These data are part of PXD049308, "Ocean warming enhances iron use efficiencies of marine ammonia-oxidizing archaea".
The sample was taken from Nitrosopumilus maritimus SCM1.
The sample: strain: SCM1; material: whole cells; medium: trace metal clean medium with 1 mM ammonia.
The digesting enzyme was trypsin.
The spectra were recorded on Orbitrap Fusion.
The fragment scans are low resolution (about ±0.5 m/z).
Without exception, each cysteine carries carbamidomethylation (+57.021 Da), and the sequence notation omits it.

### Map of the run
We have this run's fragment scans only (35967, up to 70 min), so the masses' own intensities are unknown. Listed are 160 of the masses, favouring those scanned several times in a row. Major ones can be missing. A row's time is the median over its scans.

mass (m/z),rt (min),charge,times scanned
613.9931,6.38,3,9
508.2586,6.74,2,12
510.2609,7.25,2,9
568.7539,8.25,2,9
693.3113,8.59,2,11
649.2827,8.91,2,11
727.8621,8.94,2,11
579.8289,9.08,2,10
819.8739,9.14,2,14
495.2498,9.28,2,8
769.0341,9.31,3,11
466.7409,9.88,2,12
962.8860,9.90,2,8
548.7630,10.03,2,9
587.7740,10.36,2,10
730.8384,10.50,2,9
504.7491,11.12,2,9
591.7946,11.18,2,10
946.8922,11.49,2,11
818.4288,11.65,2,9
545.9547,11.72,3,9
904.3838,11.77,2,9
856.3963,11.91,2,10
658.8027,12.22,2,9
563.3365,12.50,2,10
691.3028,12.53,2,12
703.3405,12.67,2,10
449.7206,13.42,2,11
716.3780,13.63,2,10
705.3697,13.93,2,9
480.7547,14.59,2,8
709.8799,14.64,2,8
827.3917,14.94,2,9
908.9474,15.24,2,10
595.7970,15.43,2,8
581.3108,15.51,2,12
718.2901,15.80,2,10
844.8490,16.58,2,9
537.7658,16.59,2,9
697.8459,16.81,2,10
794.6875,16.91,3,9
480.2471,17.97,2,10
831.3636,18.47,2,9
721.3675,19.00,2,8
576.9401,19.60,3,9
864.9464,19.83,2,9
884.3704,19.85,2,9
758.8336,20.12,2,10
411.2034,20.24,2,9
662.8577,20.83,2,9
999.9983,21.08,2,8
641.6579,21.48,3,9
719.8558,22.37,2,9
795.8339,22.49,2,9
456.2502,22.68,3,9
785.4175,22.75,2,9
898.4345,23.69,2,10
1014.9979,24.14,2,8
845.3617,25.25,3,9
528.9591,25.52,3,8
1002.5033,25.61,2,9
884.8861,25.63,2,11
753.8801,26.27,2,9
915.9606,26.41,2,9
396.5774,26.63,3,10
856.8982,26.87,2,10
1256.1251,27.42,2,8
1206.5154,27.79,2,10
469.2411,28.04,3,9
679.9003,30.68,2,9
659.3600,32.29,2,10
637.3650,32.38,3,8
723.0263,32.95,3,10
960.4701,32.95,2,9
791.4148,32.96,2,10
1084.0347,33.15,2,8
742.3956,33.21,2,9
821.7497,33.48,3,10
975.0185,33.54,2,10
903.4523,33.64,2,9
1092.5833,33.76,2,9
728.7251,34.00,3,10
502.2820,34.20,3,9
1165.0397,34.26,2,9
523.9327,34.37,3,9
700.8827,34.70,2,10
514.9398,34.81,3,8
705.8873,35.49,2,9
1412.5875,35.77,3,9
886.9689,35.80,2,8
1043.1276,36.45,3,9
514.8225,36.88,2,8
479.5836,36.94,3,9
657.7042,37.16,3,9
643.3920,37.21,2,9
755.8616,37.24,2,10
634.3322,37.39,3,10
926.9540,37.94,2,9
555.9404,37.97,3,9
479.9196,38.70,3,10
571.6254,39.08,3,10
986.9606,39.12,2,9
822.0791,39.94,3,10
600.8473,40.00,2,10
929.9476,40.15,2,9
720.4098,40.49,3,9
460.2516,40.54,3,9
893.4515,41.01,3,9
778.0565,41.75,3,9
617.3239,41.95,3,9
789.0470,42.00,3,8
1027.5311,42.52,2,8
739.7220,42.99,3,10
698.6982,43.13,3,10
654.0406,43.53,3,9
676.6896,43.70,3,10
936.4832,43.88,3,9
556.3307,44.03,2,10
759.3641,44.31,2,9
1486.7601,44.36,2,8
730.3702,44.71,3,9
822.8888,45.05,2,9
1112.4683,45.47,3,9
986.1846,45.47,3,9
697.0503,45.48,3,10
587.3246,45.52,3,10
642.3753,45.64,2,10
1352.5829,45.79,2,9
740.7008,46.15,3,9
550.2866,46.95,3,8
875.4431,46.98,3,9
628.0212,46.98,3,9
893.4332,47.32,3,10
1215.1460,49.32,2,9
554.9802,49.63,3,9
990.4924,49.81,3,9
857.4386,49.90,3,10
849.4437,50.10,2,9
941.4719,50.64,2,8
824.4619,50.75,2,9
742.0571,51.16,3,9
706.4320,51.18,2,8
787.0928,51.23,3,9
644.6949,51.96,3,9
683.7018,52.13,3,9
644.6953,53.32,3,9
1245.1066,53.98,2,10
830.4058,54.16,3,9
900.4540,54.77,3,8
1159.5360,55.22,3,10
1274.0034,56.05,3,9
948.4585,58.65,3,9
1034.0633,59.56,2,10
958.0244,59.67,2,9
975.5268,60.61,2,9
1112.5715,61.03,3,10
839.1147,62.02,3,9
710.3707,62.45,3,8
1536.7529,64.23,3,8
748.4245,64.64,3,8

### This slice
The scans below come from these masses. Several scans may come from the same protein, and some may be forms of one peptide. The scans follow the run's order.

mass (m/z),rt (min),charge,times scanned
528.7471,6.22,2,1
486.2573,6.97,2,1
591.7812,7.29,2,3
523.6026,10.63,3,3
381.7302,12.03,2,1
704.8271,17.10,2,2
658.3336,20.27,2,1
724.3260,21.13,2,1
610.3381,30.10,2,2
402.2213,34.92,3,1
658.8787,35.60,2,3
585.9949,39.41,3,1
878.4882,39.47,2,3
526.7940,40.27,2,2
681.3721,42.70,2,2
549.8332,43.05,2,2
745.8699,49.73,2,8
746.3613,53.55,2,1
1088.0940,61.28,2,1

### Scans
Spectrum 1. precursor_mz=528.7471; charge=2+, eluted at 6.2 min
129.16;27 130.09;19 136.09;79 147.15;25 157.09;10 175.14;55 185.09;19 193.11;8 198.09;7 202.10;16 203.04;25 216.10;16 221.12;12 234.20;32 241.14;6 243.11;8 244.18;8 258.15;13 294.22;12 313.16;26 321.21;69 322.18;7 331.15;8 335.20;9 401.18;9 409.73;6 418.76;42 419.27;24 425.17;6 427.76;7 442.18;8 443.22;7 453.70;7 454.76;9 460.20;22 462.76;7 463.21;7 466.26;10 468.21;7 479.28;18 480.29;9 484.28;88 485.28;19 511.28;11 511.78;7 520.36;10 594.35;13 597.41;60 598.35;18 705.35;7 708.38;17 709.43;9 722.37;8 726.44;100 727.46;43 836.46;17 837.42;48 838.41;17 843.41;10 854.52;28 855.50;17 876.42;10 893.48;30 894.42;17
Assignment: DSQEIYSSK, probability 0.99
Fragment annotation:
129.16;27(y(1)-H2O) 130.09;19(?) 136.09;79(imm(Y)) 147.15;25(y(1)) 157.09;10(?) 175.14;55(a(2)) 185.09;19(b(2)-H2O) 193.11;8(?) 198.09;7(?) 202.10;16(?) 203.04;25(b(2)) 216.10;16(?) 221.12;12(?) 234.20;32(y(2)) 241.14;6(?) 243.11;8(?) 244.18;8(?) 258.15;13(?) 294.22;12(?) 313.16;26(b(3)-H2O) 321.21;69(y(3)) 322.18;7(?) 331.15;8(b(3)) 335.20;9(?) 401.18;9(?) 409.73;6(?) 418.76;42(?) 419.27;24(?) 425.17;6(?) 427.76;7(y(7)++) 442.18;8(b(4)-H2O) 443.22;7(?) 453.70;7(?) 454.76;9(?) 460.20;22(b(4)) 462.76;7(?) 463.21;7(?) 466.26;10(y(4)-H2O) 468.21;7(?) 479.28;18(?) 480.29;9(?) 484.28;88(y(4)) 485.28;19(y(4) iso1) 511.28;11(?) 511.78;7(?) 520.36;10(?) 594.35;13(?) 597.41;60(y(5)) 598.35;18(y(5) iso1) 705.35;7(?) 708.38;17(y(6)-H2O or a(6)) 709.43;9(?) 722.37;8(?) 726.44;100(y(6)) 727.46;43(y(6) iso1) 836.46;17(y(7)-H2O) 837.42;48(y(7)-NH3) 838.41;17(y(7)-NH3 iso1) 843.41;10(?) 854.52;28(y(7)) 855.50;17(y(7) iso1) 876.42;10(?) 893.48;30(?) 894.42;17(?)

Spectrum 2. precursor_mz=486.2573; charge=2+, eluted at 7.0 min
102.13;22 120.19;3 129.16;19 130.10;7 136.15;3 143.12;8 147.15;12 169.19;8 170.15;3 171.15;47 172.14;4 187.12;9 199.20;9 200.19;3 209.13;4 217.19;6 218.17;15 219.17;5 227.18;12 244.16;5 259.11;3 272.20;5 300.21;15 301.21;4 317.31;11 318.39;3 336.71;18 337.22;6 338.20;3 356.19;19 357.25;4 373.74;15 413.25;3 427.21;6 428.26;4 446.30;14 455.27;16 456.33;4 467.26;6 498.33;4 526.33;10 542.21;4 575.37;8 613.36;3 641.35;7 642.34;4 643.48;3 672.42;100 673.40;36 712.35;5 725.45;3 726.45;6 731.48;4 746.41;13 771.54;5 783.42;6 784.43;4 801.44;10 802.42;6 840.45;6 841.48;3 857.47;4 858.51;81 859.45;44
Assignment: IGEPEEVAK, probability 0.99
Fragment annotation:
102.13;22(?) 120.19;3(?) 129.16;19(y(1)-H2O) 130.10;7(?) 136.15;3(?) 143.12;8(a(2)) 147.15;12(y(1)) 169.19;8(?) 170.15;3(?) 171.15;47(b(2)) 172.14;4(?) 187.12;9(?) 199.20;9(?) 200.19;3(?) 209.13;4(?) 217.19;6(?) 218.17;15(y(2)) 219.17;5(?) 227.18;12(?) 244.16;5(?) 259.11;3(?) 272.20;5(a(3)) 300.21;15(b(3)) 301.21;4(?) 317.31;11(y(3)) 318.39;3(?) 336.71;18(y(6)++) 337.22;6(?) 338.20;3(?) 356.19;19(?) 357.25;4(?) 373.74;15(?) 413.25;3(?) 427.21;6(?) 428.26;4(?) 446.30;14(y(4)) 455.27;16(?) 456.33;4(?) 467.26;6(?) 498.33;4(a(5)) 526.33;10(b(5)) 542.21;4(?) 575.37;8(y(5)) 613.36;3(?) 641.35;7(?) 642.34;4(?) 643.48;3(?) 672.42;100(y(6)) 673.40;36(y(6) iso1) 712.35;5(?) 725.45;3(?) 726.45;6(a(7)) 731.48;4(?) 746.41;13(?) 771.54;5(?) 783.42;6(y(7)-H2O) 784.43;4(?) 801.44;10(y(7)) 802.42;6(y(7) iso1) 840.45;6(y(8)-H2O) 841.48;3(?) 857.47;4(?) 858.51;81(y(8)) 859.45;44(y(8) iso1)

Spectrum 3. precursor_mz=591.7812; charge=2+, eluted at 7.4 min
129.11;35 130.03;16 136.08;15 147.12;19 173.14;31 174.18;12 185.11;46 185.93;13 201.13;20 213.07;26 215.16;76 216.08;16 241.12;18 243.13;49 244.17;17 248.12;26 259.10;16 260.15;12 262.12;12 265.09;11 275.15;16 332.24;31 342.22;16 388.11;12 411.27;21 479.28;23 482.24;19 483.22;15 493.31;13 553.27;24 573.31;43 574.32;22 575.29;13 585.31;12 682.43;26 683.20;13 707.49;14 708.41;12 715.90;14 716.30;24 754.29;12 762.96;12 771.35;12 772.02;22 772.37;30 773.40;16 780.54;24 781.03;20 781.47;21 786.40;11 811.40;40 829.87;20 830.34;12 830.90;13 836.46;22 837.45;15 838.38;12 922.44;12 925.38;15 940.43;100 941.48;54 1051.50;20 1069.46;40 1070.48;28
Assignment: IEEEEAAYTK, probability 0.99
Fragment annotation:
129.11;35(y(1)-H2O) 130.03;16(?) 136.08;15(imm(Y)) 147.12;19(y(1)) 173.14;31(?) 174.18;12(?) 185.11;46(?) 185.93;13(?) 201.13;20(?) 213.07;26(?) 215.16;76(a(2)) 216.08;16(?) 241.12;18(?) 243.13;49(b(2)) 244.17;17(?) 248.12;26(y(2)) 259.10;16(?) 260.15;12(?) 262.12;12(?) 265.09;11(?) 275.15;16(?) 332.24;31(?) 342.22;16(?) 388.11;12(?) 411.27;21(y(3)) 479.28;23(?) 482.24;19(y(4)) 483.22;15(?) 493.31;13(?) 553.27;24(y(5)) 573.31;43(?) 574.32;22(?) 575.29;13(?) 585.31;12(?) 682.43;26(y(6)) 683.20;13(?) 707.49;14(?) 708.41;12(?) 715.90;14(?) 716.30;24(?) 754.29;12(b(7)-H2O) 762.96;12(?) 771.35;12(?) 772.02;22(?) 772.37;30(b(7)) 773.40;16(b(7) iso1) 780.54;24(?) 781.03;20(?) 781.47;21(?) 786.40;11(?) 811.40;40(y(7)) 829.87;20(?) 830.34;12(?) 830.90;13(?) 836.46;22(?) 837.45;15(?) 838.38;12(?) 922.44;12(y(8)-H2O) 925.38;15(?) 940.43;100(y(8)) 941.48;54(y(8) iso1) 1051.50;20(y(9)-H2O) 1069.46;40(y(9)) 1070.48;28(y(9) iso1)

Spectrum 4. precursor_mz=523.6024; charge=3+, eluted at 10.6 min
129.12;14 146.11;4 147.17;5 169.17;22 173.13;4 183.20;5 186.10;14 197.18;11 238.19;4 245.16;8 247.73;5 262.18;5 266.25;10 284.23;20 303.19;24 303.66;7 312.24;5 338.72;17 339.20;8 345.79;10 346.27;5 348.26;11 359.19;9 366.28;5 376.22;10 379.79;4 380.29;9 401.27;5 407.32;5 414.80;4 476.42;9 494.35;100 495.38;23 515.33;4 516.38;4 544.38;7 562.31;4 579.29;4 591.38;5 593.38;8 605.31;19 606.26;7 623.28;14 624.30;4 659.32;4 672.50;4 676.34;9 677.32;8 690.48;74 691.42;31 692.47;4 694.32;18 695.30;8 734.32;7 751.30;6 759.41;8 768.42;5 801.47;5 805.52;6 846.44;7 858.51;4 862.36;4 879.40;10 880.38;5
Assignment: PM[+15.9949]NYTAGQPVPLHK, probability 0.95
Fragment annotation:
129.12;14(y(1)-H2O) 146.11;4(?) 147.17;5(y(1)) 169.17;22(?) 173.13;4(?) 183.20;5(?) 186.10;14(?) 197.18;11(?) 238.19;4(?) 245.16;8(b(2)) 247.73;5(y(4)++) 262.18;5(?) 266.25;10(y(2)-H2O) 284.23;20(y(2)) 303.19;24(?) 303.66;7(?) 312.24;5(?) 338.72;17(?) 339.20;8(?) 345.79;10(y(6)++) 346.27;5(?) 348.26;11(?) 359.19;9(b(3)) 366.28;5(?) 376.22;10(b(7)++) 379.79;4(?) 380.29;9(y(3)-NH3) 401.27;5(?) 407.32;5(?) 414.80;4(?) 476.42;9(y(4)-H2O) 494.35;100(y(4)) 495.38;23(y(4) iso1) 515.33;4(?) 516.38;4(?) 544.38;7(?) 562.31;4(?) 579.29;4(?) 591.38;5(?) 593.38;8(y(5)) 605.31;19(b(5)-H2O) 606.26;7(?) 623.28;14(b(5)) 624.30;4(b(5) iso1) 659.32;4(?) 672.50;4(y(6)-H2O) 676.34;9(b(6)-H2O) 677.32;8(?) 690.48;74(y(6)) 691.42;31(y(6) iso1) 692.47;4(?) 694.32;18(b(6)) 695.30;8(b(6) iso1) 734.32;7(b(7)-NH3) 751.30;6(b(7)) 759.41;8(?) 768.42;5(?) 801.47;5(?) 805.52;6(?) 846.44;7(?) 858.51;4(?) 862.36;4(b(8)-NH3) 879.40;10(b(8)) 880.38;5(b(8) iso1)

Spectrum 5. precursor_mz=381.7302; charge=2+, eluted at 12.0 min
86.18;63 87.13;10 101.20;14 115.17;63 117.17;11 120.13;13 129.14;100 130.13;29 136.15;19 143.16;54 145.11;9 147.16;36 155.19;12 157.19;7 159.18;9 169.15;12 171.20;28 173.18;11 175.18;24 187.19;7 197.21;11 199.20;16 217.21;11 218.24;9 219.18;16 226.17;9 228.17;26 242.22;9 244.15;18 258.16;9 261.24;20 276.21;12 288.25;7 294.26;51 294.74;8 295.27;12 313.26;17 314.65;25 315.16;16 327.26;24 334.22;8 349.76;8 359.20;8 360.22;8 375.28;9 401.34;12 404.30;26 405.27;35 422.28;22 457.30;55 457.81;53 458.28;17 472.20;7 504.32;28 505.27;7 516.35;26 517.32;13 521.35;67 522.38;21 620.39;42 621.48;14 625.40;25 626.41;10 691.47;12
Assignment: AAVVQFK, probability 0.99
Fragment annotation:
86.18;63(?) 87.13;10(?) 101.20;14(?) 115.17;63(a(2)) 117.17;11(?) 120.13;13(imm(F)) 129.14;100(y(1)-H2O) 130.13;29(?) 136.15;19(?) 143.16;54(b(2)) 145.11;9(?) 147.16;36(y(1)) 155.19;12(?) 157.19;7(?) 159.18;9(?) 169.15;12(?) 171.20;28(?) 173.18;11(?) 175.18;24(?) 187.19;7(?) 197.21;11(?) 199.20;16(?) 217.21;11(?) 218.24;9(?) 219.18;16(?) 226.17;9(?) 228.17;26(?) 242.22;9(b(3)) 244.15;18(?) 258.16;9(?) 261.24;20(y(4)++) 276.21;12(y(2)-H2O) 288.25;7(?) 294.26;51(y(2)) 294.74;8(?) 295.27;12(?) 313.26;17(?) 314.65;25(?) 315.16;16(?) 327.26;24(?) 334.22;8(?) 349.76;8(?) 359.20;8(?) 360.22;8(?) 375.28;9(?) 401.34;12(?) 404.30;26(y(3)-H2O) 405.27;35(y(3)-NH3) 422.28;22(y(3)) 457.30;55(?) 457.81;53(?) 458.28;17(?) 472.20;7(?) 504.32;28(y(4)-NH3) 505.27;7(y(4)-NH3 iso1) 516.35;26(?) 517.32;13(?) 521.35;67(y(4)) 522.38;21(y(4) iso1) 620.39;42(y(5)) 621.48;14(y(5) iso1) 625.40;25(?) 626.41;10(?) 691.47;12(y(6))

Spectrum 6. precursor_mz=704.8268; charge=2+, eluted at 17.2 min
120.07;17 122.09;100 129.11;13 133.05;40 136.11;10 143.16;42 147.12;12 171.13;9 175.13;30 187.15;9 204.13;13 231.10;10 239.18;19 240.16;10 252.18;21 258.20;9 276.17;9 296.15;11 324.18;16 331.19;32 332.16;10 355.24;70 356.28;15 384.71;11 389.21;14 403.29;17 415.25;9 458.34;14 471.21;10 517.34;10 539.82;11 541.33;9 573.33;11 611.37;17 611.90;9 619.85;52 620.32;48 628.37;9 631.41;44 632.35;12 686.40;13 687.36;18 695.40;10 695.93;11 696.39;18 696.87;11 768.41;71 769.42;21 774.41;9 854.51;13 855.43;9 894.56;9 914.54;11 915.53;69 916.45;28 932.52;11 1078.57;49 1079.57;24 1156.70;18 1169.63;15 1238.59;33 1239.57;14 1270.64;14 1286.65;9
Assignment: GICYFHNNIDR, probability 0.99
Fragment annotation:
120.07;17(imm(F)) 122.09;100(?) 129.11;13(?) 133.05;40(?) 136.11;10(imm(Y)) 143.16;42(a(2)) 147.12;12(?) 171.13;9(b(2)) 175.13;30(y(1)) 187.15;9(?) 204.13;13(?) 231.10;10(?) 239.18;19(?) 240.16;10(?) 252.18;21(?) 258.20;9(?) 276.17;9(?) 296.15;11(?) 324.18;16(?) 331.19;32(b(3)) 332.16;10(?) 355.24;70(?) 356.28;15(?) 384.71;11(y(6)++) 389.21;14(?) 403.29;17(y(3)) 415.25;9(?) 458.34;14(y(7)++) 471.21;10(?) 517.34;10(y(4)) 539.82;11(y(8)++) 541.33;9(?) 573.33;11(?) 611.37;17(?) 611.90;9(?) 619.85;52(y(9)++) 620.32;48(?) 628.37;9(?) 631.41;44(y(5)) 632.35;12(y(5) iso1) 686.40;13(?) 687.36;18(?) 695.40;10(?) 695.93;11(parent-H2O++) 696.39;18(?) 696.87;11(?) 768.41;71(y(6)) 769.42;21(y(6) iso1) 774.41;9(?) 854.51;13(?) 855.43;9(?) 894.56;9(?) 914.54;11(?) 915.53;69(y(7)) 916.45;28(y(7) iso1) 932.52;11(?) 1078.57;49(y(8)) 1079.57;24(y(8) iso1) 1156.70;18(?) 1169.63;15(?) 1238.59;33(y(9)) 1239.57;14(y(9) iso1) 1270.64;14(?) 1286.65;9(?)

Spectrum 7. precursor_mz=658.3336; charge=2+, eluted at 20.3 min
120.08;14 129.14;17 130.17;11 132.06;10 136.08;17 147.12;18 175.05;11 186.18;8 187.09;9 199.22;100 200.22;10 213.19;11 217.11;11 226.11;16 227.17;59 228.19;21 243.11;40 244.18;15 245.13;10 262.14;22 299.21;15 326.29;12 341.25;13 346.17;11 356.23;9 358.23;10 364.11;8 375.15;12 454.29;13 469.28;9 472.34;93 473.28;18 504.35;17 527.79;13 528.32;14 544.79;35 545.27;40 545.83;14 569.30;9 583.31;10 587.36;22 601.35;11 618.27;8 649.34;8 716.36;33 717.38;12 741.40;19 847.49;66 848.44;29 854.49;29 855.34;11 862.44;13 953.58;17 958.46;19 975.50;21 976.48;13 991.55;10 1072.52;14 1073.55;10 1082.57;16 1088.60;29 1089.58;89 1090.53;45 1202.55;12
Assignment: ILNQMEDPIDK, probability 0.99
Fragment annotation:
120.08;14(?) 129.14;17(y(1)-H2O) 130.17;11(?) 132.06;10(?) 136.08;17(?) 147.12;18(y(1)) 175.05;11(?) 186.18;8(?) 187.09;9(?) 199.22;100(a(2)) 200.22;10(?) 213.19;11(?) 217.11;11(?) 226.11;16(?) 227.17;59(b(2)) 228.19;21(?) 243.11;40(?) 244.18;15(?) 245.13;10(?) 262.14;22(y(2)) 299.21;15(?) 326.29;12(?) 341.25;13(b(3)) 346.17;11(?) 356.23;9(?) 358.23;10(y(3)-NH3) 364.11;8(?) 375.15;12(y(3)) 454.29;13(y(4)-H2O) 469.28;9(b(4)) 472.34;93(y(4)) 473.28;18(y(4) iso1) 504.35;17(?) 527.79;13(?) 528.32;14(?) 544.79;35(?) 545.27;40(y(9)++) 545.83;14(?) 569.30;9(y(5)-H2O) 583.31;10(b(5)-NH3) 587.36;22(y(5)) 601.35;11(?) 618.27;8(?) 649.34;8(parent-H2O++) 716.36;33(y(6)) 717.38;12(y(6) iso1) 741.40;19(?) 847.49;66(y(7)) 848.44;29(y(7) iso1) 854.49;29(?) 855.34;11(?) 862.44;13(?) 953.58;17(?) 958.46;19(y(8)-NH3) 975.50;21(y(8)) 976.48;13(y(8) iso1) 991.55;10(?) 1072.52;14(y(9)-NH3) 1073.55;10(y(9)-NH3 iso1) 1082.57;16(?) 1088.60;29(?) 1089.58;89(y(9)) 1090.53;45(y(9) iso1) 1202.55;12(y(10))

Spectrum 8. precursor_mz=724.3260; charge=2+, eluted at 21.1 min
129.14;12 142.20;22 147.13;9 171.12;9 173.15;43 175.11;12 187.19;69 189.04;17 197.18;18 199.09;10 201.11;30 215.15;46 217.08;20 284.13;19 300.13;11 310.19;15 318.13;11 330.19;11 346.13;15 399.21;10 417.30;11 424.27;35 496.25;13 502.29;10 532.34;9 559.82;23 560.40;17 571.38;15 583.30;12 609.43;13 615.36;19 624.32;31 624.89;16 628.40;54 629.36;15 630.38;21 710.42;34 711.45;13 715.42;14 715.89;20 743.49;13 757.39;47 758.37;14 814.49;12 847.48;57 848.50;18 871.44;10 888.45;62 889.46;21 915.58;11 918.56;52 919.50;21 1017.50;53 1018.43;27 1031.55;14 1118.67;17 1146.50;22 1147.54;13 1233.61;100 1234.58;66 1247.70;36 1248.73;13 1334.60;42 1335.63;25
Assignment: ITSEEMEGFNYK, probability 0.99
Fragment annotation:
129.14;12(y(1)-H2O) 142.20;22(?) 147.13;9(y(1)) 171.12;9(?) 173.15;43(?) 175.11;12(?) 187.19;69(a(2)) 189.04;17(?) 197.18;18(b(2)-H2O) 199.09;10(?) 201.11;30(?) 215.15;46(b(2)) 217.08;20(?) 284.13;19(b(3)-H2O) 300.13;11(?) 310.19;15(y(2)) 318.13;11(?) 330.19;11(?) 346.13;15(?) 399.21;10(?) 417.30;11(?) 424.27;35(y(3)) 496.25;13(?) 502.29;10(?) 532.34;9(a(5)) 559.82;23(?) 560.40;17(b(5)) 571.38;15(y(4)) 583.30;12(?) 609.43;13(?) 615.36;19(?) 624.32;31(?) 624.89;16(?) 628.40;54(y(5)) 629.36;15(y(5) iso1) 630.38;21(?) 710.42;34(?) 711.45;13(?) 715.42;14(parent-H2O++) 715.89;20(?) 743.49;13(?) 757.39;47(y(6)) 758.37;14(y(6) iso1) 814.49;12(?) 847.48;57(?) 848.50;18(?) 871.44;10(y(7)-NH3) 888.45;62(y(7)) 889.46;21(y(7) iso1) 915.58;11(?) 918.56;52(?) 919.50;21(?) 1017.50;53(y(8)) 1018.43;27(y(8) iso1) 1031.55;14(?) 1118.67;17(?) 1146.50;22(y(9)) 1147.54;13(y(9) iso1) 1233.61;100(y(10)) 1234.58;66(y(10) iso1) 1247.70;36(?) 1248.73;13(?) 1334.60;42(y(11)) 1335.63;25(y(11) iso1)

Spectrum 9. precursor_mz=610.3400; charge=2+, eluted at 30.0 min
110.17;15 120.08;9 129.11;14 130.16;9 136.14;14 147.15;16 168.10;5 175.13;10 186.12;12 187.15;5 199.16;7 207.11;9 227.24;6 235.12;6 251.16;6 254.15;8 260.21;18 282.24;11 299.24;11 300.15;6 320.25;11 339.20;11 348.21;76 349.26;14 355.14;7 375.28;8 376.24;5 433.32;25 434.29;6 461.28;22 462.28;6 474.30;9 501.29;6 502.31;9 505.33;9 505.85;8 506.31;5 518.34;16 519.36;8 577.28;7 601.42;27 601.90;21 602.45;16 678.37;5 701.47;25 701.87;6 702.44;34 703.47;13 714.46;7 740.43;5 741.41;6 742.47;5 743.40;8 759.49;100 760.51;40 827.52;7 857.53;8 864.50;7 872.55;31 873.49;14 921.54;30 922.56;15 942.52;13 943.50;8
Assignment: QGIGYVNIDLK, probability 0.99
Fragment annotation:
110.17;15(?) 120.08;9(?) 129.11;14(y(1)-H2O) 130.16;9(?) 136.14;14(imm(Y)) 147.15;16(y(1)) 168.10;5(b(2)-H2O) 175.13;10(?) 186.12;12(b(2)) 187.15;5(?) 199.16;7(?) 207.11;9(?) 227.24;6(?) 235.12;6(?) 251.16;6(?) 254.15;8(?) 260.21;18(y(2)) 282.24;11(b(3)-NH3) 299.24;11(b(3)) 300.15;6(?) 320.25;11(?) 339.20;11(b(4)-NH3) 348.21;76(?) 349.26;14(?) 355.14;7(?) 375.28;8(y(3)) 376.24;5(?) 433.32;25(?) 434.29;6(?) 461.28;22(y(8)++) 462.28;6(?) 474.30;9(?) 501.29;6(b(5)-H2O) 502.31;9(b(5)-NH3) 505.33;9(?) 505.85;8(?) 506.31;5(?) 518.34;16(?) 519.36;8(?) 577.28;7(?) 601.42;27(?) 601.90;21(?) 602.45;16(?) 678.37;5(?) 701.47;25(y(6)) 701.87;6(?) 702.44;34(?) 703.47;13(?) 714.46;7(b(7)-H2O) 740.43;5(?) 741.41;6(?) 742.47;5(?) 743.40;8(?) 759.49;100(?) 760.51;40(?) 827.52;7(b(8)-H2O) 857.53;8(?) 864.50;7(y(7)) 872.55;31(?) 873.49;14(?) 921.54;30(y(8)) 922.56;15(y(8) iso1) 942.52;13(b(9)-H2O) 943.50;8(?)

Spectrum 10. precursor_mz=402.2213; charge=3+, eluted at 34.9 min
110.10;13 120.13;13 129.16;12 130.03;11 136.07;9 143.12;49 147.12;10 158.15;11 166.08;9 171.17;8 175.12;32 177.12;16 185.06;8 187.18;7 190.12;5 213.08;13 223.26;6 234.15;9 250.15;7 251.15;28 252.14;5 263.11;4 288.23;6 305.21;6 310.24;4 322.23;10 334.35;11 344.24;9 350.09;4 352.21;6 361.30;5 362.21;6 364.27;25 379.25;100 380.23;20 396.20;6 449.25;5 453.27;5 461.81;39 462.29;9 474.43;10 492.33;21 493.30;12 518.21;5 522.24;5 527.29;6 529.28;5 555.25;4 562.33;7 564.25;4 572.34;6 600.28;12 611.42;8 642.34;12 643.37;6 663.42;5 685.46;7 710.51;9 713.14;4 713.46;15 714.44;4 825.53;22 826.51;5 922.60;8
Assignment: IHLYDALGFR, probability 0.99
Fragment annotation:
110.10;13(imm(H)) 120.13;13(imm(F)) 129.16;12(?) 130.03;11(?) 136.07;9(imm(Y)) 143.12;49(?) 147.12;10(?) 158.15;11(y(1)-NH3) 166.08;9(?) 171.17;8(?) 175.12;32(y(1)) 177.12;16(?) 185.06;8(?) 187.18;7(?) 190.12;5(y(3)++) 213.08;13(?) 223.26;6(a(2)) 234.15;9(?) 250.15;7(?) 251.15;28(b(2)) 252.14;5(?) 263.11;4(?) 288.23;6(?) 305.21;6(y(2)-NH3) 310.24;4(?) 322.23;10(y(2)) 334.35;11(?) 344.24;9(?) 350.09;4(?) 352.21;6(?) 361.30;5(y(3)-H2O) 362.21;6(y(3)-NH3) 364.27;25(b(3)) 379.25;100(y(3)) 380.23;20(y(3) iso1) 396.20;6(?) 449.25;5(?) 453.27;5(?) 461.81;39(?) 462.29;9(?) 474.43;10(?) 492.33;21(y(4)) 493.30;12(?) 518.21;5(?) 522.24;5(?) 527.29;6(b(4)) 529.28;5(?) 555.25;4(?) 562.33;7(?) 564.25;4(?) 572.34;6(?) 600.28;12(?) 611.42;8(?) 642.34;12(b(5)) 643.37;6(b(5) iso1) 663.42;5(?) 685.46;7(?) 710.51;9(?) 713.14;4(?) 713.46;15(b(6)) 714.44;4(b(6) iso1) 825.53;22(?) 826.51;5(?) 922.60;8(?)

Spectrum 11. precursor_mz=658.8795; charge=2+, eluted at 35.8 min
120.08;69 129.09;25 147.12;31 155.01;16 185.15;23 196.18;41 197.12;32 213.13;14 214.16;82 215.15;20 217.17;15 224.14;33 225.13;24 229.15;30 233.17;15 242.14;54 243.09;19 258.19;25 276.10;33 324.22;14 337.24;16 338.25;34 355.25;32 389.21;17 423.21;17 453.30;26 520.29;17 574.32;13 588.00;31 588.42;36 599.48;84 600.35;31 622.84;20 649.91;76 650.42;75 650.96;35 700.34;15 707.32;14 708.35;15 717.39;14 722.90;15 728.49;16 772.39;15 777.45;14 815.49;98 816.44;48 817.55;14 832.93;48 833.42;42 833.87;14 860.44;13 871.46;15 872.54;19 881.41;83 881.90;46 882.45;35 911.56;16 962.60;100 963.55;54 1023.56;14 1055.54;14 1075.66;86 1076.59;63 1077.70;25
Assignment: QLLFSEPIIEK, probability 0.99
Fragment annotation:
120.08;69(imm(F)) 129.09;25(y(1)-H2O) 147.12;31(y(1)) 155.01;16(?) 185.15;23(?) 196.18;41(?) 197.12;32(?) 213.13;14(?) 214.16;82(a(2)) 215.15;20(?) 217.17;15(?) 224.14;33(b(2)-H2O) 225.13;24(?) 229.15;30(?) 233.17;15(?) 242.14;54(b(2)) 243.09;19(?) 258.19;25(y(2)-H2O) 276.10;33(y(2)) 324.22;14(?) 337.24;16(b(3)-H2O) 338.25;34(b(3)-NH3) 355.25;32(b(3)) 389.21;17(y(3)) 423.21;17(?) 453.30;26(?) 520.29;17(?) 574.32;13(?) 588.00;31(?) 588.42;36(?) 599.48;84(y(5)) 600.35;31(y(5) iso1) 622.84;20(?) 649.91;76(parent-H2O++) 650.42;75(?) 650.96;35(?) 700.34;15(b(6)-H2O) 707.32;14(?) 708.35;15(?) 717.39;14(?) 722.90;15(?) 728.49;16(y(6)) 772.39;15(?) 777.45;14(?) 815.49;98(y(7)) 816.44;48(y(7) iso1) 817.55;14(?) 832.93;48(?) 833.42;42(?) 833.87;14(?) 860.44;13(?) 871.46;15(?) 872.54;19(?) 881.41;83(?) 881.90;46(?) 882.45;35(?) 911.56;16(b(8)-NH3) 962.60;100(y(8)) 963.55;54(y(8) iso1) 1023.56;14(b(9)-H2O) 1055.54;14(?) 1075.66;86(y(9)) 1076.59;63(y(9) iso1) 1077.70;25(?)

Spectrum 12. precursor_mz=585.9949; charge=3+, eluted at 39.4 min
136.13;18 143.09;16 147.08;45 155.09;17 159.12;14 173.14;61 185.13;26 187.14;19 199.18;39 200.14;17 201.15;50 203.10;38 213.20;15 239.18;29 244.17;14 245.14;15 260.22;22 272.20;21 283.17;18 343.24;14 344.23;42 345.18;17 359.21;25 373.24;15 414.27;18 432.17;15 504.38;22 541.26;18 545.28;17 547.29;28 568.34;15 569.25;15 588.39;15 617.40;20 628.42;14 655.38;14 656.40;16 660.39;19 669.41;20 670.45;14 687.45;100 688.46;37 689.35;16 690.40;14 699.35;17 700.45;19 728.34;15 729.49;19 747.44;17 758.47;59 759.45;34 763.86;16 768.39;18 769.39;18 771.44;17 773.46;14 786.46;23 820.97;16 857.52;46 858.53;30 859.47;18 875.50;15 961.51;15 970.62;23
Assignment: SLAAAGSEVLVAPSAWVK, probability 0.99
Fragment annotation:
136.13;18(?) 143.09;16(?) 147.08;45(y(1)) 155.09;17(?) 159.12;14(imm(W)) 173.14;61(a(2)) 185.13;26(?) 187.14;19(?) 199.18;39(?) 200.14;17(?) 201.15;50(b(2)) 203.10;38(?) 213.20;15(?) 239.18;29(?) 244.17;14(a(3)) 245.14;15(?) 260.22;22(?) 272.20;21(b(3)) 283.17;18(?) 343.24;14(b(4)) 344.23;42(y(6)++ or b(8)++) 345.18;17(?) 359.21;25(?) 373.24;15(?) 414.27;18(b(5)) 432.17;15(y(3)) 504.38;22(?) 541.26;18(?) 545.28;17(?) 547.29;28(?) 568.34;15(?) 569.25;15(?) 588.39;15(?) 617.40;20(?) 628.42;14(?) 655.38;14(?) 656.40;16(?) 660.39;19(?) 669.41;20(b(8)-H2O or y(6)-H2O) 670.45;14(?) 687.45;100(y(6)) 688.46;37(y(6) iso1) 689.35;16(?) 690.40;14(?) 699.35;17(?) 700.45;19(?) 728.34;15(?) 729.49;19(?) 747.44;17(?) 758.47;59(y(7)) 759.45;34(y(7) iso1) 763.86;16(?) 768.39;18(b(9)-H2O) 769.39;18(?) 771.44;17(?) 773.46;14(?) 786.46;23(b(9)) 820.97;16(?) 857.52;46(y(8)) 858.53;30(y(8) iso1) 859.47;18(?) 875.50;15(?) 961.51;15(?) 970.62;23(y(9))

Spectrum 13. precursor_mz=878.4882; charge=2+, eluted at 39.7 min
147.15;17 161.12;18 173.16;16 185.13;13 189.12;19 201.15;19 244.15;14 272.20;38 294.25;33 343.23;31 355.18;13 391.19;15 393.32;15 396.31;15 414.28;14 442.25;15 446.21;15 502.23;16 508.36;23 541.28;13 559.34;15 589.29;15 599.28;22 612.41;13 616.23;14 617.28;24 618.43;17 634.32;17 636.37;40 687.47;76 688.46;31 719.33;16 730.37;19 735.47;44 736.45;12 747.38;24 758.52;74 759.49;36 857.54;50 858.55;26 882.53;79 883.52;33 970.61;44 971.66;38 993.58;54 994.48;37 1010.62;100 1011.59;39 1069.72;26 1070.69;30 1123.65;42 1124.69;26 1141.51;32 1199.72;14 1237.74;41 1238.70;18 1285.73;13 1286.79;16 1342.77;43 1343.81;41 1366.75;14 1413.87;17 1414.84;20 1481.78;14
Same neutral mass as scan 12, at another charge and at about the same time. Recurring here: scan 12's b(3), b(4), b(5), y(1), y(6), y(7), y(8) and y(9).
Assignment: SLAAAGSEVLVAPSAWVK, probability 0.99
Fragment annotation:
147.15;17(y(1)) 161.12;18(?) 173.16;16(a(2)) 185.13;13(?) 189.12;19(?) 201.15;19(b(2)) 244.15;14(a(3)) 272.20;38(b(3)) 294.25;33(?) 343.23;31(b(4)) 355.18;13(?) 391.19;15(?) 393.32;15(?) 396.31;15(b(5)-H2O) 414.28;14(b(5)) 442.25;15(?) 446.21;15(?) 502.23;16(?) 508.36;23(?) 541.28;13(b(7)-NH3) 559.34;15(?) 589.29;15(?) 599.28;22(?) 612.41;13(?) 616.23;14(?) 617.28;24(?) 618.43;17(?) 634.32;17(?) 636.37;40(?) 687.47;76(y(6)) 688.46;31(y(6) iso1) 719.33;16(?) 730.37;19(?) 735.47;44(?) 736.45;12(?) 747.38;24(?) 758.52;74(y(7)) 759.49;36(y(7) iso1) 857.54;50(y(8)) 858.55;26(y(8) iso1) 882.53;79(?) 883.52;33(?) 970.61;44(y(9)) 971.66;38(?) 993.58;54(?) 994.48;37(?) 1010.62;100(?) 1011.59;39(?) 1069.72;26(y(10)) 1070.69;30(?) 1123.65;42(?) 1124.69;26(?) 1141.51;32(?) 1199.72;14(?) 1237.74;41(?) 1238.70;18(?) 1285.73;13(y(12)) 1286.79;16(?) 1342.77;43(y(13)) 1343.81;41(y(13) iso1) 1366.75;14(?) 1413.87;17(y(14)) 1414.84;20(?) 1481.78;14(?)

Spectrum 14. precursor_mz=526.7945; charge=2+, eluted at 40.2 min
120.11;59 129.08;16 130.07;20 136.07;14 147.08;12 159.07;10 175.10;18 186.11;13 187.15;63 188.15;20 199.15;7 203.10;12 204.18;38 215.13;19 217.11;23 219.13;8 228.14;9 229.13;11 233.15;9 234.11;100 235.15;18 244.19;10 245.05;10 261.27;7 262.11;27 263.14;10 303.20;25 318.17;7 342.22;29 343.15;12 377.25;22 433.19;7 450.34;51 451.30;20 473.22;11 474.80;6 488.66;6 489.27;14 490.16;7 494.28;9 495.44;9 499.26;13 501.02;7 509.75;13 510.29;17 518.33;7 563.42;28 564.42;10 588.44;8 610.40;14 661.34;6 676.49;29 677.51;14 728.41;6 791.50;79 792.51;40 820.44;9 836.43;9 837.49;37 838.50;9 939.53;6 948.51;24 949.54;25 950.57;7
Assignment: NFDLIFVGK, probability 0.99
Fragment annotation:
120.11;59(imm(F)) 129.08;16(y(1)-H2O) 130.07;20(?) 136.07;14(?) 147.08;12(y(1)) 159.07;10(?) 175.10;18(?) 186.11;13(y(2)-H2O) 187.15;63(y(2)-NH3) 188.15;20(?) 199.15;7(?) 203.10;12(?) 204.18;38(y(2)) 215.13;19(?) 217.11;23(?) 219.13;8(?) 228.14;9(?) 229.13;11(?) 233.15;9(?) 234.11;100(a(2)) 235.15;18(?) 244.19;10(b(2)-H2O) 245.05;10(b(2)-NH3) 261.27;7(?) 262.11;27(b(2)) 263.14;10(?) 303.20;25(y(3)) 318.17;7(?) 342.22;29(?) 343.15;12(?) 377.25;22(b(3)) 433.19;7(y(4)-NH3) 450.34;51(y(4)) 451.30;20(y(4) iso1) 473.22;11(b(4)-NH3) 474.80;6(?) 488.66;6(?) 489.27;14(?) 490.16;7(?) 494.28;9(?) 495.44;9(?) 499.26;13(?) 501.02;7(?) 509.75;13(?) 510.29;17(?) 518.33;7(?) 563.42;28(y(5)) 564.42;10(y(5) iso1) 588.44;8(?) 610.40;14(?) 661.34;6(?) 676.49;29(y(6)) 677.51;14(y(6) iso1) 728.41;6(?) 791.50;79(y(7)) 792.51;40(y(7) iso1) 820.44;9(?) 836.43;9(?) 837.49;37(?) 838.50;9(?) 939.53;6(?) 948.51;24(?) 949.54;25(?) 950.57;7(?)

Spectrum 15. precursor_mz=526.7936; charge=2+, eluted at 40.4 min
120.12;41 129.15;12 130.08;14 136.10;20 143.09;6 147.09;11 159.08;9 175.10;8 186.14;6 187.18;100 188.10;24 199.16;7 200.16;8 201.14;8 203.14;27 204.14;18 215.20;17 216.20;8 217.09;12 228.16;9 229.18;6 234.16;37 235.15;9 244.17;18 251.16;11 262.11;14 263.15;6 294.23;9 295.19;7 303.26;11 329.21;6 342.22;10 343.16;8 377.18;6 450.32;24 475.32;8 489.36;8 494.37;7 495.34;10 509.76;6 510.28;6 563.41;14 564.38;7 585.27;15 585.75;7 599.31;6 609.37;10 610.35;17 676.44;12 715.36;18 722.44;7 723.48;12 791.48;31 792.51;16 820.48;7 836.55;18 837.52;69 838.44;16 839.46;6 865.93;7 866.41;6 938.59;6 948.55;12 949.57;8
Same precursor as scan 14 and at about the same time. Shared peaks include that scan's b(3), y(1), y(2), y(3), y(4), y(5), y(6) and y(7).
Assignment: NFDLIFVGK, probability 0.99
Fragment annotation:
120.12;41(imm(F)) 129.15;12(y(1)-H2O) 130.08;14(y(1)-NH3) 136.10;20(?) 143.09;6(?) 147.09;11(y(1)) 159.08;9(?) 175.10;8(?) 186.14;6(y(2)-H2O) 187.18;100(y(2)-NH3) 188.10;24(?) 199.16;7(?) 200.16;8(?) 201.14;8(?) 203.14;27(?) 204.14;18(y(2)) 215.20;17(?) 216.20;8(?) 217.09;12(?) 228.16;9(?) 229.18;6(?) 234.16;37(a(2)) 235.15;9(?) 244.17;18(b(2)-H2O) 251.16;11(?) 262.11;14(b(2)) 263.15;6(?) 294.23;9(?) 295.19;7(?) 303.26;11(y(3)) 329.21;6(?) 342.22;10(?) 343.16;8(?) 377.18;6(b(3)) 450.32;24(y(4)) 475.32;8(?) 489.36;8(?) 494.37;7(?) 495.34;10(?) 509.76;6(?) 510.28;6(?) 563.41;14(y(5)) 564.38;7(?) 585.27;15(b(5)-H2O) 585.75;7(?) 599.31;6(?) 609.37;10(?) 610.35;17(?) 676.44;12(y(6)) 715.36;18(?) 722.44;7(a(6)) 723.48;12(?) 791.48;31(y(7)) 792.51;16(y(7) iso1) 820.48;7(?) 836.55;18(?) 837.52;69(?) 838.44;16(?) 839.46;6(?) 865.93;7(?) 866.41;6(?) 938.59;6(y(8)) 948.55;12(?) 949.57;8(?)

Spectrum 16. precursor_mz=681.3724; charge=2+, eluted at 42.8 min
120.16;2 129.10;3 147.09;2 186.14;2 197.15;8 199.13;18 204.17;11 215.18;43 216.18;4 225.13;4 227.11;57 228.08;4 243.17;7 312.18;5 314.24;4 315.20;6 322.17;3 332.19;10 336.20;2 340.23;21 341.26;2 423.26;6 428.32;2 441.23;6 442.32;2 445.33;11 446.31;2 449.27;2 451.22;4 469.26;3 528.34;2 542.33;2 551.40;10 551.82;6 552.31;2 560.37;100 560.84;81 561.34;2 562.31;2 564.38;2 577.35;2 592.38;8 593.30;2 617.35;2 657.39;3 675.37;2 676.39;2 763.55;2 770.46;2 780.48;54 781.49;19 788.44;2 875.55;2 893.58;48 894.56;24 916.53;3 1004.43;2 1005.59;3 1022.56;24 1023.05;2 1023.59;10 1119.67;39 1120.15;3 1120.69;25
Assignment: ELPEITSFLQGK, probability 0.99
Fragment annotation:
120.16;2(imm(F)) 129.10;3(y(1)-H2O) 147.09;2(y(1)) 186.14;2(y(2)-H2O) 197.15;8(?) 199.13;18(?) 204.17;11(y(2)) 215.18;43(a(2)) 216.18;4(?) 225.13;4(b(2)-H2O) 227.11;57(?) 228.08;4(?) 243.17;7(b(2)) 312.18;5(a(3)) 314.24;4(y(3)-H2O) 315.20;6(y(3)-NH3) 322.17;3(b(3)-H2O) 332.19;10(y(3)) 336.20;2(?) 340.23;21(b(3)) 341.26;2(?) 423.26;6(?) 428.32;2(?) 441.23;6(a(4)) 442.32;2(?) 445.33;11(y(4)) 446.31;2(y(4) iso1) 449.27;2(?) 451.22;4(b(4)-H2O) 469.26;3(b(4)) 528.34;2(?) 542.33;2(?) 551.40;10(y(10)-H2O++) 551.82;6(?) 552.31;2(?) 560.37;100(y(10)++) 560.84;81(?) 561.34;2(?) 562.31;2(?) 564.38;2(b(5)-H2O) 577.35;2(?) 592.38;8(y(5)) 593.30;2(y(5) iso1) 617.35;2(?) 657.39;3(?) 675.37;2(?) 676.39;2(?) 763.55;2(?) 770.46;2(b(7)) 780.48;54(y(7)) 781.49;19(y(7) iso1) 788.44;2(?) 875.55;2(y(8)-H2O) 893.58;48(y(8)) 894.56;24(y(8) iso1) 916.53;3(?) 1004.43;2(?) 1005.59;3(y(9)-NH3) 1022.56;24(y(9)) 1023.05;2(?) 1023.59;10(?) 1119.67;39(y(10)) 1120.15;3(?) 1120.69;25(?)

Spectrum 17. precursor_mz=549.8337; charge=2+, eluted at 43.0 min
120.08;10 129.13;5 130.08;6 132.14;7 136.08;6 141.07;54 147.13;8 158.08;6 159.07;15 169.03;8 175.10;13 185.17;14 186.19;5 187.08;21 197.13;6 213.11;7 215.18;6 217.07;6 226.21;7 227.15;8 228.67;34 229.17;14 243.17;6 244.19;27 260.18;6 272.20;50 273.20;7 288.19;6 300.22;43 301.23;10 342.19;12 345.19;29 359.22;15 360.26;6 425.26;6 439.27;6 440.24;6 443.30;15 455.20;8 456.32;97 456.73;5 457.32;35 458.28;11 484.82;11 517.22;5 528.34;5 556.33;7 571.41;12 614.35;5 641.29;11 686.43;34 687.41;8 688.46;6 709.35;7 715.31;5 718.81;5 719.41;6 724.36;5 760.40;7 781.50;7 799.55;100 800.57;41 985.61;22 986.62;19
Assignment: IWIDILTPK, probability 0.99
Fragment annotation:
120.08;10(?) 129.13;5(y(1)-H2O) 130.08;6(y(1)-NH3) 132.14;7(?) 136.08;6(?) 141.07;54(?) 147.13;8(y(1)) 158.08;6(?) 159.07;15(imm(W)) 169.03;8(?) 175.10;13(?) 185.17;14(?) 186.19;5(?) 187.08;21(?) 197.13;6(?) 213.11;7(?) 215.18;6(?) 217.07;6(?) 226.21;7(y(2)-H2O) 227.15;8(y(2)-NH3) 228.67;34(?) 229.17;14(?) 243.17;6(?) 244.19;27(y(2)) 260.18;6(?) 272.20;50(a(2)) 273.20;7(?) 288.19;6(?) 300.22;43(b(2)) 301.23;10(?) 342.19;12(?) 345.19;29(y(3)) 359.22;15(?) 360.26;6(?) 425.26;6(?) 439.27;6(?) 440.24;6(?) 443.30;15(?) 455.20;8(?) 456.32;97(?) 456.73;5(?) 457.32;35(?) 458.28;11(y(4)) 484.82;11(?) 517.22;5(?) 528.34;5(b(4)) 556.33;7(?) 571.41;12(y(5)) 614.35;5(?) 641.29;11(b(5)) 686.43;34(y(6)) 687.41;8(y(6) iso1) 688.46;6(?) 709.35;7(?) 715.31;5(?) 718.81;5(?) 719.41;6(?) 724.36;5(?) 760.40;7(?) 781.50;7(y(7)-H2O) 799.55;100(y(7)) 800.57;41(y(7) iso1) 985.61;22(y(8)) 986.62;19(?)

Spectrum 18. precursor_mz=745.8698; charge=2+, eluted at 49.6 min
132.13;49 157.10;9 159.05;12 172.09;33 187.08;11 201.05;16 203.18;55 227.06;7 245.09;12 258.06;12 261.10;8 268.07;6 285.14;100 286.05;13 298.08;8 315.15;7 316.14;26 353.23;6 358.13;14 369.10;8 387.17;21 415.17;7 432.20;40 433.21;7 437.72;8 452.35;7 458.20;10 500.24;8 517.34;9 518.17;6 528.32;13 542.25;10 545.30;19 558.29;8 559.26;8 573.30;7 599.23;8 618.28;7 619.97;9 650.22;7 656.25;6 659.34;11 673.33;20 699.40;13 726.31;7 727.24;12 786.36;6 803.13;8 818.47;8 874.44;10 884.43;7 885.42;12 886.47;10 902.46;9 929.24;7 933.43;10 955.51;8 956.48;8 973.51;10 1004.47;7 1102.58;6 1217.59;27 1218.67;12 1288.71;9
Assignment: NGIFINGWAEDAAL, probability 0.99
Fragment annotation:
132.13;49(y(1)) 157.10;9(?) 159.05;12(imm(W)) 172.09;33(b(2)) 187.08;11(?) 201.05;16(?) 203.18;55(y(2)) 227.06;7(?) 245.09;12(?) 258.06;12(?) 261.10;8(?) 268.07;6(b(3)-NH3) 285.14;100(b(3)) 286.05;13(?) 298.08;8(?) 315.15;7(?) 316.14;26(?) 353.23;6(?) 358.13;14(?) 369.10;8(?) 387.17;21(?) 415.17;7(b(4)-NH3) 432.20;40(b(4)) 433.21;7(b(4) iso1) 437.72;8(?) 452.35;7(?) 458.20;10(?) 500.24;8(y(5)-H2O) 517.34;9(a(5)) 518.17;6(?) 528.32;13(b(5)-NH3) 542.25;10(?) 545.30;19(b(5)) 558.29;8(?) 559.26;8(?) 573.30;7(?) 599.23;8(?) 618.28;7(?) 619.97;9(?) 650.22;7(?) 656.25;6(?) 659.34;11(b(6)) 673.33;20(?) 699.40;13(b(7)-NH3) 726.31;7(?) 727.24;12(?) 786.36;6(?) 803.13;8(?) 818.47;8(?) 874.44;10(a(8)) 884.43;7(b(8)-H2O) 885.42;12(b(8)-NH3) 886.47;10(?) 902.46;9(b(8)) 929.24;7(?) 933.43;10(?) 955.51;8(b(9)-H2O) 956.48;8(?) 973.51;10(b(9)) 1004.47;7(?) 1102.58;6(b(10)) 1217.59;27(b(11)) 1218.67;12(b(11) iso1) 1288.71;9(b(12))

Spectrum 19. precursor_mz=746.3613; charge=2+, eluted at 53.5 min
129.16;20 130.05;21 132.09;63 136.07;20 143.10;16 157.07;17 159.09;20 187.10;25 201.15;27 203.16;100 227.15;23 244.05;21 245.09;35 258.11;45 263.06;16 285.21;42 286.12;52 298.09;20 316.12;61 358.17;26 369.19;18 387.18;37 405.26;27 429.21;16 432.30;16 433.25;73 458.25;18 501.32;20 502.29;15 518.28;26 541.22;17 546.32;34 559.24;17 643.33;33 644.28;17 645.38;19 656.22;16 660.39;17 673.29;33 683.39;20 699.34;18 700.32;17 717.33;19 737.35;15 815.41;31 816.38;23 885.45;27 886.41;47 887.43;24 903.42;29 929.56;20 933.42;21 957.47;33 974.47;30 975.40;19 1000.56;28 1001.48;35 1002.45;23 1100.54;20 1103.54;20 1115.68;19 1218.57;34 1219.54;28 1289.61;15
Assignment: N[+0.9840]GIFINGWAEDAAL, probability 0.95
Fragment annotation:
129.16;20(?) 130.05;21(?) 132.09;63(y(1)) 136.07;20(?) 143.10;16(?) 157.07;17(?) 159.09;20(imm(W)) 187.10;25(?) 201.15;27(?) 203.16;100(y(2)) 227.15;23(?) 244.05;21(?) 245.09;35(?) 258.11;45(a(3)) 263.06;16(?) 285.21;42(?) 286.12;52(b(3)) 298.09;20(?) 316.12;61(?) 358.17;26(?) 369.19;18(?) 387.18;37(?) 405.26;27(a(4)) 429.21;16(?) 432.30;16(?) 433.25;73(b(4)) 458.25;18(?) 501.32;20(?) 502.29;15(?) 518.28;26(y(5)) 541.22;17(?) 546.32;34(b(5)) 559.24;17(?) 643.33;33(b(6)-NH3) 644.28;17(b(6)-NH3 iso1) 645.38;19(?) 656.22;16(?) 660.39;17(b(6)) 673.29;33(?) 683.39;20(?) 699.34;18(b(7)-H2O) 700.32;17(?) 717.33;19(b(7)) 737.35;15(parent-H2O++) 815.41;31(?) 816.38;23(?) 885.45;27(b(8)-H2O) 886.41;47(b(8)-NH3) 887.43;24(b(8)-NH3 iso1) 903.42;29(b(8)) 929.56;20(?) 933.42;21(?) 957.47;33(b(9)-NH3) 974.47;30(b(9)) 975.40;19(b(9) iso1) 1000.56;28(?) 1001.48;35(?) 1002.45;23(?) 1100.54;20(?) 1103.54;20(b(10)) 1115.68;19(?) 1218.57;34(b(11)) 1219.54;28(b(11) iso1) 1289.61;15(b(12))

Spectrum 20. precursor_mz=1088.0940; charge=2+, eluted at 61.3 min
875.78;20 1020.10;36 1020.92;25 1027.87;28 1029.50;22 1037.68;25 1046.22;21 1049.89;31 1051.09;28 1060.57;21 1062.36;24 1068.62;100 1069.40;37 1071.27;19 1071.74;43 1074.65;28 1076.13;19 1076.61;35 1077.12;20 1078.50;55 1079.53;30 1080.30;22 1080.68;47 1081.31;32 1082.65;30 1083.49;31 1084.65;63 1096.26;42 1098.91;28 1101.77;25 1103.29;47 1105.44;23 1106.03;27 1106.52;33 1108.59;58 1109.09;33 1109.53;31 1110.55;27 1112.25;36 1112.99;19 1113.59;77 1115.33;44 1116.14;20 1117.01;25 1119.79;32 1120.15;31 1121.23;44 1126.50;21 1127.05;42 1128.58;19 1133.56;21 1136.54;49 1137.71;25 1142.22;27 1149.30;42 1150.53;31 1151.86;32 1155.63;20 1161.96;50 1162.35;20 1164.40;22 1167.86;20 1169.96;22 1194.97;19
Assignment: NDIVYEIGTGLGVLTPLLCK, probability 0.60; else none of these, probability 0.40
Fragment annotation:
875.78;20(?) 1020.10;36(?) 1020.92;25(?) 1027.87;28(?) 1029.50;22(?) 1037.68;25(?) 1046.22;21(?) 1049.89;31(?) 1051.09;28(?) 1060.57;21(?) 1062.36;24(b(10)) 1068.62;100(?) 1069.40;37(?) 1071.27;19(?) 1071.74;43(?) 1074.65;28(?) 1076.13;19(?) 1076.61;35(?) 1077.12;20(?) 1078.50;55(?) 1079.53;30(?) 1080.30;22(?) 1080.68;47(?) 1081.31;32(?) 1082.65;30(?) 1083.49;31(?) 1084.65;63(?) 1096.26;42(?) 1098.91;28(?) 1101.77;25(?) 1103.29;47(?) 1105.44;23(?) 1106.03;27(?) 1106.52;33(?) 1108.59;58(?) 1109.09;33(?) 1109.53;31(?) 1110.55;27(?) 1112.25;36(?) 1112.99;19(?) 1113.59;77(y(10)) 1115.33;44(?) 1116.14;20(?) 1117.01;25(?) 1119.79;32(?) 1120.15;31(?) 1121.23;44(?) 1126.50;21(?) 1127.05;42(?) 1128.58;19(?) 1133.56;21(?) 1136.54;49(?) 1137.71;25(?) 1142.22;27(?) 1149.30;42(?) 1150.53;31(?) 1151.86;32(?) 1155.63;20(?) 1161.96;50(?) 1162.35;20(?) 1164.40;22(?) 1167.86;20(?) 1169.96;22(?) 1194.97;19(?)

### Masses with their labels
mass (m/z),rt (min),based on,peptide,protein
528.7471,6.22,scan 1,DSQEIYSSK,Uncharacterized protein (A9A5G0)
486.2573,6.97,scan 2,IGEPEEVAK,Short-chain dehydrogenase/reductase SDR (A9A517)
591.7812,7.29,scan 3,IEEEEAAYTK,Lipid-A-disaccharide synthase (A9A132)
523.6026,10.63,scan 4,PM[+15.9949]NYTAGQPVPLHK,4Fe-4S ferredoxin iron-sulfur binding domain protein (A9A4X9)
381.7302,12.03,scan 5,AAVVQFK,Nitrilase/cyanide hydratase and apolipoprotein N-acyltransferase (A9A651)
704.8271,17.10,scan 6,GICYFHNNIDR,Uncharacterized protein (A9A5G0)
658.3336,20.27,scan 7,ILNQMEDPIDK,Lipid-A-disaccharide synthase (A9A132)
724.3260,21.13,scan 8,ITSEEMEGFNYK,Uncharacterized protein (A9A5G0)
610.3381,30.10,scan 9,QGIGYVNIDLK,Nitrilase/cyanide hydratase and apolipoprotein N-acyltransferase (A9A651)
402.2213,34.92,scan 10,IHLYDALGFR,Nitrilase/cyanide hydratase and apolipoprotein N-acyltransferase (A9A651)
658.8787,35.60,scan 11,QLLFSEPIIEK,Lipid-A-disaccharide synthase (A9A132)
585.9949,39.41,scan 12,SLAAAGSEVLVAPSAWVK,Nitrilase/cyanide hydratase and apolipoprotein N-acyltransferase (A9A651)
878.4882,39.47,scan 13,SLAAAGSEVLVAPSAWVK,Nitrilase/cyanide hydratase and apolipoprotein N-acyltransferase (A9A651)
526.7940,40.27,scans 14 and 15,NFDLIFVGK,Lipid-A-disaccharide synthase (A9A132)
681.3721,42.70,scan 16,ELPEITSFLQGK,Uncharacterized protein (A9A5G0)
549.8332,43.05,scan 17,IWIDILTPK,Lipid-A-disaccharide synthase (A9A132)
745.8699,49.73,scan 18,NGIFINGWAEDAAL,4Fe-4S ferredoxin iron-sulfur binding domain protein (A9A4X9)
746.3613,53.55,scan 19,N[+0.9840]GIFINGWAEDAAL,4Fe-4S ferredoxin iron-sulfur binding domain protein (A9A4X9)
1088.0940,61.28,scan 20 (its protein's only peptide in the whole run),NDIVYEIGTGLGVLTPLLCK (uncertain),"Ribosomal RNA adenine methylase transferase (A9A2N8), if the peptide is right (rests on one peptide)"

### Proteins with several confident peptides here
- Scans 1, 6, 8 and 16: 4 peptides of Uncharacterized protein (Nmar_0775, A9A5G0). These scans cover residues 9-20, 60-70, 72-83 and 99-107 of its 154 residues.
- Scans 3, 7, 11, 14, 15 and 17: 5 peptides of Lipid-A-disaccharide synthase (Nmar_0093, A9A132). These scans cover residues 3-22, 47-55, 186-195 and 325-335 of its 350 residues.
- Scans 4, 18 and 19: 2 peptides of 4Fe-4S ferredoxin iron-sulfur binding domain protein (Nmar_1537, A9A4X9). These scans cover residues 73-100 of its 100 residues.
- Scans 5, 9, 10, 12 and 13: 4 peptides of Nitrilase/cyanide hydratase and apolipoprotein N-acyltransferase (Nmar_1633, A9A651). These scans cover residues 3-9, 115-124, 162-179 and 233-243 of its 268 residues.